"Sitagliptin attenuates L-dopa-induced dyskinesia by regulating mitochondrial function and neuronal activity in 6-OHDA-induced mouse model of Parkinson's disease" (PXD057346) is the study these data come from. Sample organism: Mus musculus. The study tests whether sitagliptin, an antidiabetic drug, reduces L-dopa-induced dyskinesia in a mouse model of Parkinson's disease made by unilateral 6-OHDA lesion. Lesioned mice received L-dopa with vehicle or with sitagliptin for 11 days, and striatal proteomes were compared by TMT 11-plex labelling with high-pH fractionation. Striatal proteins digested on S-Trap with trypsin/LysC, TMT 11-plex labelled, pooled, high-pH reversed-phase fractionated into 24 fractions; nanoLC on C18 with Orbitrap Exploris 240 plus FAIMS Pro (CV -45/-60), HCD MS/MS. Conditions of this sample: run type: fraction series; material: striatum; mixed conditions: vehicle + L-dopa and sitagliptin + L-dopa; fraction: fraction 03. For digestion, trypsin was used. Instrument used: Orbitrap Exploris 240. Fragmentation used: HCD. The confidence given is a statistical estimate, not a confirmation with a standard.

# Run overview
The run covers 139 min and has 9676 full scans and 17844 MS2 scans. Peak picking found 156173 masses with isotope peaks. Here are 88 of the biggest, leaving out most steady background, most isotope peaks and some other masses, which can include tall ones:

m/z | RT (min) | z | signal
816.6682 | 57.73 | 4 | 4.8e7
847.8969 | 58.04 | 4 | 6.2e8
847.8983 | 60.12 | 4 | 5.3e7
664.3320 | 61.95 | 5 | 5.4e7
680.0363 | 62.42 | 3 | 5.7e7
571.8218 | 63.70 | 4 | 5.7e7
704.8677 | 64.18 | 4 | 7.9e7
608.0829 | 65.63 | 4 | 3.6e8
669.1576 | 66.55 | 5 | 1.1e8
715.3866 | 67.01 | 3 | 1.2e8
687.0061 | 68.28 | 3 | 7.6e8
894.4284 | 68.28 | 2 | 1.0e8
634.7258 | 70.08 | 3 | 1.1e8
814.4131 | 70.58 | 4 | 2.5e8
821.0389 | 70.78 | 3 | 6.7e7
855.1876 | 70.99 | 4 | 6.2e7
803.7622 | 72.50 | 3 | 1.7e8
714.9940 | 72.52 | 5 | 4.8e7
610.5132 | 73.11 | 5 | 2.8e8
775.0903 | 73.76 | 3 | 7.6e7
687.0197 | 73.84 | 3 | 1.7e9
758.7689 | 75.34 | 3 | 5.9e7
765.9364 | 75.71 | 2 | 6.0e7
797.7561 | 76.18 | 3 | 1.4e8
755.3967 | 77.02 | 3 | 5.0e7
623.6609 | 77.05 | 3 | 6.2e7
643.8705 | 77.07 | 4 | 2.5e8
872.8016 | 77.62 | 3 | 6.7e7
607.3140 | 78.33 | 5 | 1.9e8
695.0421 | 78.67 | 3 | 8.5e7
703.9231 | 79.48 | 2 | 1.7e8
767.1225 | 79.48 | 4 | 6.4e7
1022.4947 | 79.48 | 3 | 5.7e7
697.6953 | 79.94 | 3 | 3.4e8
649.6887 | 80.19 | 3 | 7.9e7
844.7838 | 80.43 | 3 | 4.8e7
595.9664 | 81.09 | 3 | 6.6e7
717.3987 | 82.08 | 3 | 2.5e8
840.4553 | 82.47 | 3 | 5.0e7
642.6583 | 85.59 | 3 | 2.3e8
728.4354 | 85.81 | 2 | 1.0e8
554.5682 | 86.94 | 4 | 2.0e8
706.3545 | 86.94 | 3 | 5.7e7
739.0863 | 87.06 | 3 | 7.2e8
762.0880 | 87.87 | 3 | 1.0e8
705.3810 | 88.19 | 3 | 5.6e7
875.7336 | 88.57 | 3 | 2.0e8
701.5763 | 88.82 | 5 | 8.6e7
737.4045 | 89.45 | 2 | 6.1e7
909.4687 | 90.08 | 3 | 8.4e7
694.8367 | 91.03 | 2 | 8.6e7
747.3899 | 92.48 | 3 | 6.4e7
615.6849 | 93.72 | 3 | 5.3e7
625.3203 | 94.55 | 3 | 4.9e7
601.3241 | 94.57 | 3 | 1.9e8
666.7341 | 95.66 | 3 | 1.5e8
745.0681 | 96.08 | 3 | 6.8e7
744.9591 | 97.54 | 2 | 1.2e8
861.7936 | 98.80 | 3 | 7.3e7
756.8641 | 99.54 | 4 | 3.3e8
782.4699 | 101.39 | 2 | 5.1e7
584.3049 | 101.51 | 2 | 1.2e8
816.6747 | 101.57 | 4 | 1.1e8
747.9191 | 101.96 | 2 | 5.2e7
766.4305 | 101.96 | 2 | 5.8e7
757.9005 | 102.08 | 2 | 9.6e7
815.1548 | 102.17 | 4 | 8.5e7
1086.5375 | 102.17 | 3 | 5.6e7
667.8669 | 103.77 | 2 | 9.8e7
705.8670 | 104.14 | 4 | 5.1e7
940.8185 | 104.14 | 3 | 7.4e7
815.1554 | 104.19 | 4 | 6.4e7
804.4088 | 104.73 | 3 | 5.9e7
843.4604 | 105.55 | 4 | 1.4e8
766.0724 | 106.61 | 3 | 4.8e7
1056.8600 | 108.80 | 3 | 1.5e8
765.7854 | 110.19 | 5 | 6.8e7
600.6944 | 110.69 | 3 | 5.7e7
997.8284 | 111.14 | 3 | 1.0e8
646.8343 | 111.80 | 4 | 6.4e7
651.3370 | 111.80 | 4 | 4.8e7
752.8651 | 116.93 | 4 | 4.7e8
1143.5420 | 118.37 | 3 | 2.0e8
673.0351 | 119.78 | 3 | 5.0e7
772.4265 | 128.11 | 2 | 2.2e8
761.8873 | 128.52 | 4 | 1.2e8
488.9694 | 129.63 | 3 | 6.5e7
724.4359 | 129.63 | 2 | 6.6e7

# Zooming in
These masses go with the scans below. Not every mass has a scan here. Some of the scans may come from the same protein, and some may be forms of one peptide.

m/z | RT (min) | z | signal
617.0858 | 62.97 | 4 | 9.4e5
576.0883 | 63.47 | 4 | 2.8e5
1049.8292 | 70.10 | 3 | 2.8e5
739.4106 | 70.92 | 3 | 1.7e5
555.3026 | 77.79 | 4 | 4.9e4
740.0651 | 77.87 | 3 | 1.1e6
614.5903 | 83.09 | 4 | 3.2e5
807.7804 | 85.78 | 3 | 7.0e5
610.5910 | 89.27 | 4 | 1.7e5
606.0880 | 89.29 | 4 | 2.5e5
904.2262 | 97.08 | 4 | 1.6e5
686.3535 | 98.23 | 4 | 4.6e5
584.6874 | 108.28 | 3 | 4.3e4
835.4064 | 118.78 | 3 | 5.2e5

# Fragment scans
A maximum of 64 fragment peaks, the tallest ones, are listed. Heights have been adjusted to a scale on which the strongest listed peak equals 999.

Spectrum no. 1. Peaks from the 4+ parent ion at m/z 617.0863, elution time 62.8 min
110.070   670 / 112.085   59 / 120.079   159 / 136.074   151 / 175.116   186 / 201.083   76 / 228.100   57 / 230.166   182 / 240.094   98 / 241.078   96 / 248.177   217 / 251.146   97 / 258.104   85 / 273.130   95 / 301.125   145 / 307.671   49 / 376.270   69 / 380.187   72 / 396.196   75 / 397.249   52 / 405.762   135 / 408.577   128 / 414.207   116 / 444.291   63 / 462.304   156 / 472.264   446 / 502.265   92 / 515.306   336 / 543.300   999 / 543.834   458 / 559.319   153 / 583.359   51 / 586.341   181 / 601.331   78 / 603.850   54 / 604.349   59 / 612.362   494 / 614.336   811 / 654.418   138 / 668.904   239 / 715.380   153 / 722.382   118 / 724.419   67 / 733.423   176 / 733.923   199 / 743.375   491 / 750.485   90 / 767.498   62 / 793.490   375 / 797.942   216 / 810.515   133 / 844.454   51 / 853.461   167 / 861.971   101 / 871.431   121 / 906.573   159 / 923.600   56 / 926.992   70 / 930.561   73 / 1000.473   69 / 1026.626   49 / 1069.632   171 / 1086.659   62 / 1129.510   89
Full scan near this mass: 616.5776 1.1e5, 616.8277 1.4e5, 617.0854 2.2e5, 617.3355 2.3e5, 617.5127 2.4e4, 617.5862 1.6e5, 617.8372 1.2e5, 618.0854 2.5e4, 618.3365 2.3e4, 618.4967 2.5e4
Peptide call: [TMT6plex]-AGGGAAEQEELHYIPIRVLGR
Confidence: 99%
Protein: Serine/threonine-protein kinase Nek9 (Nek9, Q8K1R7)
Marked peaks:
mz,ion
110.070,Imm-H
112.085,Imm-R-NH3
136.074,Imm-Y
175.116,y1
201.083,int(AE)
230.166,whole tag
240.094,int(EQ-H2O)
251.146,int(LH)
258.104,int(EQ)
273.130,int(HY-CO)
301.125,int(HY)
380.187,int(ELH)
397.249,y7-NH3^2+
405.762,y7^2+
408.577,y10^3+
414.207,int(LHY)
462.304,y8^2+
472.264,b4
515.306,a5
543.300,b5
543.834,y9^2+
583.359,y5-NH3
586.341,a6
603.850,y10-NH3^2+
604.349,y10-NH3^2+ iso1
612.362,y10^2+
614.336,b6
668.904,y11^2+
715.380,a7
724.419,y12-H2O^2+
733.423,y12^2+
733.923,y12^2+ iso1
743.375,b7
793.490,y7-NH3
797.942,y13^2+
810.515,y7
853.461,y14-NH3^2+
861.971,y14^2+
871.431,b8
906.573,y8-NH3
923.600,y8
1000.473,b9
1069.632,y9-NH3
1086.659,y9
1129.510,b10

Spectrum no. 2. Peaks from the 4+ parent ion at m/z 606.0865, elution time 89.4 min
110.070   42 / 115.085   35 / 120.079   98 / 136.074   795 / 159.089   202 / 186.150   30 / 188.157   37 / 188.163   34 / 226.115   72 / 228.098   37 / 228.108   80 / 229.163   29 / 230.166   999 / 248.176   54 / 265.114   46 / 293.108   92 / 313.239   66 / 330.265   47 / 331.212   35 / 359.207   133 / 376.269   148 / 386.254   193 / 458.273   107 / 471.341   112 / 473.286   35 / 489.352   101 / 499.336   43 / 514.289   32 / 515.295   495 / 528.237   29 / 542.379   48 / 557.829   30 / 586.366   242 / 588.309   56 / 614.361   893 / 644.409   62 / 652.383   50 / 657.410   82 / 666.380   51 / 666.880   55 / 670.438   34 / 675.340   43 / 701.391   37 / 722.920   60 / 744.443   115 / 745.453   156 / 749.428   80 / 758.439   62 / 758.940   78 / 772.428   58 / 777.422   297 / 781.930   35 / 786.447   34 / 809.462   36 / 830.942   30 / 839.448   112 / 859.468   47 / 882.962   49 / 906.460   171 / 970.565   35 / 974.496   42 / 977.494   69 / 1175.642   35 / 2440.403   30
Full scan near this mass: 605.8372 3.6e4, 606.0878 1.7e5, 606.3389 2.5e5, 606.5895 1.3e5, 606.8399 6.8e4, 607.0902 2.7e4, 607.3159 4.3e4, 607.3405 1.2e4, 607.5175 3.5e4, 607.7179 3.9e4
Peptide call: [TMT6plex]-EVGVYEALK[TMT6plex]DDS[Dehydrated]WLK[TMT6plex]
Confidence: 35%
Protein: Malate dehydrogenase, cytoplasmic (Mdh1, P14152), if the peptide is right
Marked peaks:
mz,ion
136.074,Imm-Y
159.089,Imm-W
230.166,whole tag
265.114,int(YE-CO)
293.108,int(YE)
331.212,a1
359.207,b1
376.269,y1
458.273,b2
471.341,y2-H2O
473.286,int(K[TMT6plex]D)
489.352,y2
515.295,b3
542.379,int(ALK[TMT6plex])
586.366,a4
588.309,int(K[TMT6plex]DD)
614.361,b4
666.380,y7^2+
666.880,y7^2+ iso1
701.391,int(LK[TMT6plex]DD)
722.920,y8^2+
744.443,y4
749.428,y9-H2O^2+
758.439,y9^2+
758.940,y9^2+ iso1
777.422,b5
781.930,b10^2+
839.448,b11^2+
859.468,y5
906.460,b6
974.496,y6
977.494,b7

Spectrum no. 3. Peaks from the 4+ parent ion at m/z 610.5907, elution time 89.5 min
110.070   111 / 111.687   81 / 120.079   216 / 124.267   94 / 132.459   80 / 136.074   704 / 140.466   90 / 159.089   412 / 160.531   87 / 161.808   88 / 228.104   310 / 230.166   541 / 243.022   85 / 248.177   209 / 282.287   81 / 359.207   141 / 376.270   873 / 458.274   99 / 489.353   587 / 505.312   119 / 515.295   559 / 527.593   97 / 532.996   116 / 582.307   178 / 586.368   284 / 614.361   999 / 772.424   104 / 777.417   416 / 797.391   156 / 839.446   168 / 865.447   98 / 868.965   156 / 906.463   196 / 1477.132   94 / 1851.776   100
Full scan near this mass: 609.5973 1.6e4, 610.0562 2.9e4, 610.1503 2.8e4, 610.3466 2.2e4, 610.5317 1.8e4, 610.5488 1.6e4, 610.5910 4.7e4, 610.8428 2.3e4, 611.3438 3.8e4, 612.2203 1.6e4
Peptide call: [TMT6plex]-EVGVYEALK[TMT6plex]DDSWLK[TMT6plex]
Confidence: 99%
Protein: Malate dehydrogenase, cytoplasmic (Mdh1, P14152)
Marked peaks:
mz,ion
136.074,Imm-Y
159.089,Imm-W
230.166,whole tag
359.207,b1
376.270,y1
458.274,b2
489.353,y2
515.295,b3
586.368,a4
614.361,b4
777.417,b5
839.446,b11^2+
906.463,b6

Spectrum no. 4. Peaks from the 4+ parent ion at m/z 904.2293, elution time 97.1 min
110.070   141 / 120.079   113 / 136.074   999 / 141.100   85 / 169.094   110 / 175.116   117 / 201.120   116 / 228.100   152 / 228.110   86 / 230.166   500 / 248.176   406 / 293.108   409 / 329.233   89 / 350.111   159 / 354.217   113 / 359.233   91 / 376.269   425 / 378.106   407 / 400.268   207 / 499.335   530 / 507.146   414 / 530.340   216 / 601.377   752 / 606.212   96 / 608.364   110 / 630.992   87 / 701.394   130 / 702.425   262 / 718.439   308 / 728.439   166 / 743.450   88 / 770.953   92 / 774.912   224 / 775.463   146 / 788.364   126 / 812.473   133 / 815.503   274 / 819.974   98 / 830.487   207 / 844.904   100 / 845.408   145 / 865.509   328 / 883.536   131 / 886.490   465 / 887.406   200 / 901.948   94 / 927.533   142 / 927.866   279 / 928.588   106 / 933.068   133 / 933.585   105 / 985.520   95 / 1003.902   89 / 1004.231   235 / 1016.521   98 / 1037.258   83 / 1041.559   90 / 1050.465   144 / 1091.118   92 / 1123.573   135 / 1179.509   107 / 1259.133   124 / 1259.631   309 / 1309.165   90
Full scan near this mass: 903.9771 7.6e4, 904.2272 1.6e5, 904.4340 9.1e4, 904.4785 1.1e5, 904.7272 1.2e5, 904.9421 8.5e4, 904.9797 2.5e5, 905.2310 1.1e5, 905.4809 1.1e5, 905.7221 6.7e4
Peptide call: [TMT6plex]-VAVPFSPAVGVDFELESFSERK[TMT6plex]EEEK[TMT6plex] selected as M+1
Confidence: 35%
Protein: Carboxypeptidase E (Cpe, Q00493), if the peptide is right
Marked peaks:
mz,ion
120.079,Imm-F
230.166,whole tag
329.233,b1
376.269,y1
400.268,b2
499.335,b3
743.450,b5
812.473,b6-H2O
830.487,b6
927.533,b7

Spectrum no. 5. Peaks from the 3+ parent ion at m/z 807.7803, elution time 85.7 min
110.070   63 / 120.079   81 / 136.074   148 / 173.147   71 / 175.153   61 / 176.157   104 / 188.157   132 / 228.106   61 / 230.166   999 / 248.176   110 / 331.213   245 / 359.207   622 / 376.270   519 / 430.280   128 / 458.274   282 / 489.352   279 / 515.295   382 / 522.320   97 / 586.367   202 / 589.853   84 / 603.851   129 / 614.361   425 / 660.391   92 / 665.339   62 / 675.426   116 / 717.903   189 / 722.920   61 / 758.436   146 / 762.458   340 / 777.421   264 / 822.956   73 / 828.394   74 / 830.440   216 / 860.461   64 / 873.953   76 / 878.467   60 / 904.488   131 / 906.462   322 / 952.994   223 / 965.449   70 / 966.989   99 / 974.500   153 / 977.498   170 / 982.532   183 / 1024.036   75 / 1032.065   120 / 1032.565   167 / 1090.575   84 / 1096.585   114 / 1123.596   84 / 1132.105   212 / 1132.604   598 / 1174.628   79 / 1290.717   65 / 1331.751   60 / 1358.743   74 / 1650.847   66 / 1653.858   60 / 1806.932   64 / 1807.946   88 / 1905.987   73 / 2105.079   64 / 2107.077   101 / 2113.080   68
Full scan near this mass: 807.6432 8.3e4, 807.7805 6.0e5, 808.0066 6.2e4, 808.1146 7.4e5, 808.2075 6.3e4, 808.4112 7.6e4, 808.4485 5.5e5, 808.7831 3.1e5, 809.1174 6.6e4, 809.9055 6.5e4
Compared with scan 3, the neutral mass is about 18.01 Da lighter. Recurring here: that scan's b1, b2, b3, b4, b5, b6, y1 and y2. Moved by the same mass, divided by the ion's charge: that scan's b11^2+ to 830.440.
Peptide call: [TMT6plex]-EVGVYEALK[TMT6plex]D[Dehydrated]DSWLK[TMT6plex]
Confidence: 60%
Other candidates: [TMT6plex]-EVGVYEALK[TMT6plex]DD[Dehydrated]SWLK[TMT6plex], probability 30%
These differ only in where the modification sits.
Protein: Malate dehydrogenase, cytoplasmic (Mdh1, P14152)
Marked peaks under the best match:
mz,ion
136.074,Imm-Y
230.166,whole tag
331.213,a1
359.207,b1
376.270,y1
430.280,a2
458.274,b2
489.352,y2
515.295,b3
586.367,a4
614.361,b4
675.426,y3
722.920,y8^2+
758.436,y9^2+
762.458,y4
777.421,b5
822.956,y10^2+
830.440,b11^2+
860.461,y5-NH3
873.953,b12^2+
878.467,a6
904.488,y11^2+
906.462,b6
966.989,b13^2+
974.500,y6
977.498,b7
982.532,y13^2+
1032.065,y14^2+
1032.565,y14^2+ iso1
1090.575,b8
1331.751,y7

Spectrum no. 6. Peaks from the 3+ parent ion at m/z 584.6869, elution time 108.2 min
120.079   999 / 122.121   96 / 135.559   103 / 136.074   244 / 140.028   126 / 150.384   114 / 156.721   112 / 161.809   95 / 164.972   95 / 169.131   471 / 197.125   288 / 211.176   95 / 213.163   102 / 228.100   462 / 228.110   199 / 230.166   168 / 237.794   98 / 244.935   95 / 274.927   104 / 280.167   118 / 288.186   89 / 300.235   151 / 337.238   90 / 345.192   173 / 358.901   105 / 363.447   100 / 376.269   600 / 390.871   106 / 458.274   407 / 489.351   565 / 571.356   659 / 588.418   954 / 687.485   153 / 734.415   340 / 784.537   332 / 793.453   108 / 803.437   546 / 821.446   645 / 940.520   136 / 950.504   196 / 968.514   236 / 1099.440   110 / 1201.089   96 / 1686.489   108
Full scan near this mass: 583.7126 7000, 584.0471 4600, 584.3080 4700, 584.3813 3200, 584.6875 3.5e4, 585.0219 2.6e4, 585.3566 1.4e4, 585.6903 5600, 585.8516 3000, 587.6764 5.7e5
Peptide call: [TMT6plex]-DLLYSFPVVIK[TMT6plex]
Confidence: 99%
Protein: Malate dehydrogenase, cytoplasmic (Mdh1, P14152)
Marked peaks:
mz,ion
120.079,Imm-F
136.074,Imm-Y
169.131,int(PV-CO)
197.125,int(PV)
230.166,whole tag
345.192,b1
376.269,y1
458.274,b2
489.351,y2
571.356,b3
588.418,y3
687.485,y4
734.415,b4
784.537,y5
793.453,a5
803.437,b5-H2O
821.446,b5
940.520,a6
950.504,b6-H2O
968.514,b6

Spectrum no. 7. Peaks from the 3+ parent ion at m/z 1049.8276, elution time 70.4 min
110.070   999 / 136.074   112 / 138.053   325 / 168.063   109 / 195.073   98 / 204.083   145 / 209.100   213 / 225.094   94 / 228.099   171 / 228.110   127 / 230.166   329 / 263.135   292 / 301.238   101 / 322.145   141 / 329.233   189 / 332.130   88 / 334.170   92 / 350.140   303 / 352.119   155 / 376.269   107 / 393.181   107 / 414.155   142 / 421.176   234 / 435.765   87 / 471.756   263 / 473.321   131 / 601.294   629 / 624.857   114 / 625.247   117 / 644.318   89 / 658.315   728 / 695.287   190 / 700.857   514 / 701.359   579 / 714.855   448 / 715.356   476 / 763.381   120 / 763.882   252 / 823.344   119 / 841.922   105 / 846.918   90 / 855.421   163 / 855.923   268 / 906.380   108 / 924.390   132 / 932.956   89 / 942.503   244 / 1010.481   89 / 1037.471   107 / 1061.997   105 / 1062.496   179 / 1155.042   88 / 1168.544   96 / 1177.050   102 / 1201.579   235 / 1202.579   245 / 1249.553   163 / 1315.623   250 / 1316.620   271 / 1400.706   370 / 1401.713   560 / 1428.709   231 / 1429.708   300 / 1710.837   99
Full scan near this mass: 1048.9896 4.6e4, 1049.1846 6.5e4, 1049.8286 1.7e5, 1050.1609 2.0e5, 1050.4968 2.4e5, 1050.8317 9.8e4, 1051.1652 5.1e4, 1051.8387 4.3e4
Peptide call: unknown

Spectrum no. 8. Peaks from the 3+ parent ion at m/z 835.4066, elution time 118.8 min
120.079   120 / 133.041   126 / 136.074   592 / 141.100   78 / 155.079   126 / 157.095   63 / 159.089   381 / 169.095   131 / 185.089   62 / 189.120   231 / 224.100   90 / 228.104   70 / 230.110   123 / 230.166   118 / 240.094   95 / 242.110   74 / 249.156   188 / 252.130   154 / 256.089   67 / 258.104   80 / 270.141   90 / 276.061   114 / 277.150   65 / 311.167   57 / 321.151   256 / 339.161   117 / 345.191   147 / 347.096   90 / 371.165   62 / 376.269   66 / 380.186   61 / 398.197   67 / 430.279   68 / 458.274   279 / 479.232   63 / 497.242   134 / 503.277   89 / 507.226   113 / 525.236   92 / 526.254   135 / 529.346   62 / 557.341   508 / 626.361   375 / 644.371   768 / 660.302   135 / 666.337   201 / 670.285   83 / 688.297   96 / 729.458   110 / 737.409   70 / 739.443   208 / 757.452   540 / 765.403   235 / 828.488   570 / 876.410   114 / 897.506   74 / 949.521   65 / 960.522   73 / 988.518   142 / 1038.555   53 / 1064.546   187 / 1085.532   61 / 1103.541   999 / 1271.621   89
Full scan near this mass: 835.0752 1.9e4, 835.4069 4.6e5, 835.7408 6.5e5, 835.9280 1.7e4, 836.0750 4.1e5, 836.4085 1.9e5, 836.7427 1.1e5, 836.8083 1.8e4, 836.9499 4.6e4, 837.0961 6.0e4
Peptide call: [TMT6plex]-DLVSLAC[Carbamidomethyl]DPATQQPGPSWYLG
Confidence: 99%
Protein: a variant or close relative of Isoform 2 of Nuclear factor 1 C-type (Nfic, P70255-2)
Marked peaks:
mz,ion
133.041,Imm-C(cam)
136.074,Imm-Y
141.100,int(PA-CO)
155.079,int(PG)
157.095,int(PS-CO)
159.089,Imm-W
169.095,int(PA)
185.089,int(PS)
189.120,y2
224.100,int(GPS-H2O)
230.110,int(TQ)
230.166,whole tag
242.110,int(GPS)
249.156,int(YL-CO)
252.130,int(PGP)
270.141,int(PAT)
276.061,int(C[Carbamidomethyl]D)
277.150,int(YL)
339.161,int(PGPS)
345.191,b1
347.096,int(AC[Carbamidomethyl]D)
371.165,int(PSW)
380.186,int(QPGP)
398.197,int(PATQ)
430.279,a2
458.274,b2
525.236,int(PGPSW)
526.254,int(PATQQ)
529.346,a3
557.341,b3
626.361,b4-H2O
644.371,b4
688.297,int(PGPSWY)
729.458,a5
739.443,b5-H2O
757.452,b5
828.488,b6
876.410,y8
960.522,a7
988.518,b7
1085.532,b8-H2O
1103.541,b8
1271.621,b10

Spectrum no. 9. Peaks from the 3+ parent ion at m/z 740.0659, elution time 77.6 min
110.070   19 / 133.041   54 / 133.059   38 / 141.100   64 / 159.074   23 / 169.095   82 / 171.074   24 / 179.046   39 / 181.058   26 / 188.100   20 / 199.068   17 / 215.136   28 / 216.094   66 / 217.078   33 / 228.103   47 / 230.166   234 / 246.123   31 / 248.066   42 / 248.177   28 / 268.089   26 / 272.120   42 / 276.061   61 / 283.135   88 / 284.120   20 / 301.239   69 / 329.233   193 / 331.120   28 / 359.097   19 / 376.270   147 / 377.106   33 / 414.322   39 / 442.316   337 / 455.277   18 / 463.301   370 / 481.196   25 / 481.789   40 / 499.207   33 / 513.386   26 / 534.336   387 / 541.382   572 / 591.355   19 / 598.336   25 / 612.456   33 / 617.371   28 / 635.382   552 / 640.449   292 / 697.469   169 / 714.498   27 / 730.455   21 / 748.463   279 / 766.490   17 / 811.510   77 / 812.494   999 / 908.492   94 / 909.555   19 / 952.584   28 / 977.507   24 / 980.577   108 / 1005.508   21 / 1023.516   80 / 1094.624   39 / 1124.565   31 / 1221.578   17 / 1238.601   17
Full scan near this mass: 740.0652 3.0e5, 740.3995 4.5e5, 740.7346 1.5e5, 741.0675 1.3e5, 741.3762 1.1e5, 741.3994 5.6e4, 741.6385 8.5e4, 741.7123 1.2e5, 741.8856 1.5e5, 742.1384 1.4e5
Peptide call: [TMT6plex]-VIVVGN[Deamidated]PANTN[Deamidated]C[Carbamidomethyl]LTASK[TMT6plex]
Confidence: 99%
Protein: Malate dehydrogenase, cytoplasmic (Mdh1, P14152)
Marked peaks:
mz,ion
133.041,Imm-C(cam)
141.100,int(PA-CO)
159.074,int(AS)
169.095,int(PA)
188.100,int(NT-CO)
199.068,int(TN[Deamidated]-H2O)
215.136,int(LT)
216.094,int(NT)
217.078,int(TN[Deamidated])
230.166,whole tag
248.066,int(N[Deamidated]C[Carbamidomethyl]-CO)
272.120,int(VGN[Deamidated])
276.061,int(N[Deamidated]C[Carbamidomethyl])
283.135,int(PAN)
284.120,int(N[Deamidated]PA)
301.239,a1
329.233,b1
331.120,int(NTN[Deamidated])
359.097,int(TN[Deamidated]C[Carbamidomethyl]-H2O)
376.270,y1
377.106,int(TN[Deamidated]C[Carbamidomethyl])
414.322,a2
442.316,b2
463.301,y2
499.207,int(PANTN[Deamidated])
513.386,a3
534.336,y3
541.382,b3
612.456,a4
617.371,y4-H2O
635.382,y4
640.449,b4
697.469,b5
730.455,y5-H2O
748.463,y5
812.494,b6
908.492,y6
952.584,a8
980.577,b8
1005.508,y7-H2O
1023.516,y7
1094.624,b9
1124.565,y8
1221.578,y9-NH3
1238.601,y9

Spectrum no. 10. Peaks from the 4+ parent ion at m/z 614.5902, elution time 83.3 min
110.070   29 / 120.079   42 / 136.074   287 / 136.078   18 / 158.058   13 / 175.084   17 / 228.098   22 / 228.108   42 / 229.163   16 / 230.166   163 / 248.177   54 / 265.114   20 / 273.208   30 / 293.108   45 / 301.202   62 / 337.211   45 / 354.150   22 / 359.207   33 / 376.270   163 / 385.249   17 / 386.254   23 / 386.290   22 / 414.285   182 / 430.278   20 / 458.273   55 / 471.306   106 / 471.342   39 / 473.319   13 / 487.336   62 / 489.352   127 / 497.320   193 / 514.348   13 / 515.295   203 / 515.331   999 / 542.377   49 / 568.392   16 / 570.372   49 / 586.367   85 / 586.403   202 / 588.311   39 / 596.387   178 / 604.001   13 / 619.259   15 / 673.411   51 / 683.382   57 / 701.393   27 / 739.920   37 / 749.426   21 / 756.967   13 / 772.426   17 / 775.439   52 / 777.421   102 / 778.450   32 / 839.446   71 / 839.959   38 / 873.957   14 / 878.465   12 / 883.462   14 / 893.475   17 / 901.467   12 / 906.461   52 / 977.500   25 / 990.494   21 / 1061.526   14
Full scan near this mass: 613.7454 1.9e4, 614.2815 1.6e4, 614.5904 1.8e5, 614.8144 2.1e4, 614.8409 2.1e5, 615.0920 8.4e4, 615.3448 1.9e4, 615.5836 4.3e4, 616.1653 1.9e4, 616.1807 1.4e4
Against scan 3, this peptide measures about 16.00 Da heavier. Shared peaks include scan 3's b1, b2, b3, b5, b6, b11^2+, y1 and y2.
Peptide call: [TMT6plex]-EVGVYEALK[TMT6plex]DDSW[Oxidation]LK[TMT6plex]
Confidence: 75%
Protein: Malate dehydrogenase, cytoplasmic (Mdh1, P14152), if the peptide is right
Marked peaks:
mz,ion
136.074,Imm-Y
230.166,whole tag
359.207,b1
376.270,y1
430.278,a2
458.273,b2
471.342,y2-H2O
489.352,y2
515.295,b3
542.377,int(ALK[TMT6plex])
586.367,int(LK[TMT6plex]D)
588.311,int(K[TMT6plex]DD)
673.411,y3-H2O
683.382,y7^2+
701.393,int(LK[TMT6plex]DD)
739.920,y8^2+
749.426,a5
775.439,y9^2+
777.421,b5
778.450,y4
839.446,b11^2+
839.959,y10^2+
873.957,b12-H2O^2+
878.465,a6
893.475,y5
906.461,b6
977.500,b7
990.494,y6-H2O

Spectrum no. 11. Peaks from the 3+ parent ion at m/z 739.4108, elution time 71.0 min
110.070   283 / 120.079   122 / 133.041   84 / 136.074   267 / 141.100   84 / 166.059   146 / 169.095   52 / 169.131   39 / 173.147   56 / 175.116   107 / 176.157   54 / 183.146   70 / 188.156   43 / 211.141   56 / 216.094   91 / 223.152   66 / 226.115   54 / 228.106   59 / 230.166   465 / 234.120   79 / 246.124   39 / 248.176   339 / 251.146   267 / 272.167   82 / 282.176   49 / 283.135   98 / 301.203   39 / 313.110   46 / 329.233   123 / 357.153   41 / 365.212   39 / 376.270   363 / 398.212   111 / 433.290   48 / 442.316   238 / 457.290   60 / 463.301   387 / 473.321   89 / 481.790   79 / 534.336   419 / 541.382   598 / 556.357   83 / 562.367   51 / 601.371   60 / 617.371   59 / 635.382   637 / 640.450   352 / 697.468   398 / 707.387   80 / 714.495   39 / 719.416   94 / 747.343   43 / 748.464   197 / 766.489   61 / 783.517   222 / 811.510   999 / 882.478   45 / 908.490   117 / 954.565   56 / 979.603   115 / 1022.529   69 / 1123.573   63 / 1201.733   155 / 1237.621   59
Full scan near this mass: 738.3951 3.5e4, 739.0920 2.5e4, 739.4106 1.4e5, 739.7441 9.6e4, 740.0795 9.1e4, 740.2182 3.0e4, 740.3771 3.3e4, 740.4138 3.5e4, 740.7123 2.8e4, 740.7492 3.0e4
Relative to scan 9, this peptide measures about 1.97 Da lighter. Shared peaks include scan 9's b4, b5, y1, y2, y3, y4, y5 and y6.
Peptide call: [TMT6plex]-VIVVGNPANTNC[Carbamidomethyl]LTASK[TMT6plex]
Confidence: 99%
Protein: Malate dehydrogenase, cytoplasmic (Mdh1, P14152)
Marked peaks:
mz,ion
133.041,Imm-C(cam)
141.100,int(PA-CO)
169.095,int(PA)
216.094,int(NT)
223.152,y2-H2O^2+
230.166,whole tag
283.135,int(NPA)
329.233,b1
376.270,y1
442.316,b2
463.301,y2
534.336,y3
541.382,b3
617.371,y4-H2O
635.382,y4
640.450,b4
697.468,b5
748.464,y5
783.517,a6
811.510,b6
908.490,y6
979.603,b8
1022.529,y7
1123.573,y8
1237.621,y9

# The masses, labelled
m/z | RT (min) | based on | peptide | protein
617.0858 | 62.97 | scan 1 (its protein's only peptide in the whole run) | [TMT6plex]-AGGGAAEQEELHYIPIRVLGR | Nek9 (rests on one peptide)
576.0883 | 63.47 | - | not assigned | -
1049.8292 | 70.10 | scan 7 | not assigned | -
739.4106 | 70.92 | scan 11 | [TMT6plex]-VIVVGNPANTNC[Carbamidomethyl]LTASK[TMT6plex] | Mdh1
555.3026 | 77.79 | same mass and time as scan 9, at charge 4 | [TMT6plex]-VIVVGN[Deamidated]PANTN[Deamidated]C[Carbamidomethyl]LTASK[TMT6plex] | Mdh1
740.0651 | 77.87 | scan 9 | [TMT6plex]-VIVVGN[Deamidated]PANTN[Deamidated]C[Carbamidomethyl]LTASK[TMT6plex] | Mdh1
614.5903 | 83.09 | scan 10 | [TMT6plex]-EVGVYEALK[TMT6plex]DDSW[Oxidation]LK[TMT6plex] (uncertain) | Mdh1, if the peptide is right
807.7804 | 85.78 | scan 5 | [TMT6plex]-EVGVYEALK[TMT6plex]D[Dehydrated]DSWLK[TMT6plex] (site uncertain) | Mdh1
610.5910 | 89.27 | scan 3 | [TMT6plex]-EVGVYEALK[TMT6plex]DDSWLK[TMT6plex] | Mdh1
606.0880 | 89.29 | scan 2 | [TMT6plex]-EVGVYEALK[TMT6plex]DDS[Dehydrated]WLK[TMT6plex] (only a guess) | Mdh1, if the peptide is right
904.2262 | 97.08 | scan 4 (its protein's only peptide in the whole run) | [TMT6plex]-VAVPFSPAVGVDFELESFSERK[TMT6plex]EEEK[TMT6plex] selected as M+1 (only a guess) | Cpe, if the peptide is right (rests on one peptide)
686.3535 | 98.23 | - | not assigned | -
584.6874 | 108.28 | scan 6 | [TMT6plex]-DLLYSFPVVIK[TMT6plex] | Mdh1
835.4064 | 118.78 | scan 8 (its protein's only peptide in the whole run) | [TMT6plex]-DLVSLAC[Carbamidomethyl]DPATQQPGPSWYLG | a variant or close relative of Nfic (rests on one peptide)

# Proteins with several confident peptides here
- Scans 3, 5, 6, 9 and 11: 3 peptides of Malate dehydrogenase, cytoplasmic (Mdh1, P14152). These scans cover residues 126-142, 206-220 and 283-293 of its 334 residues. Scans 2 and 10 may belong here too.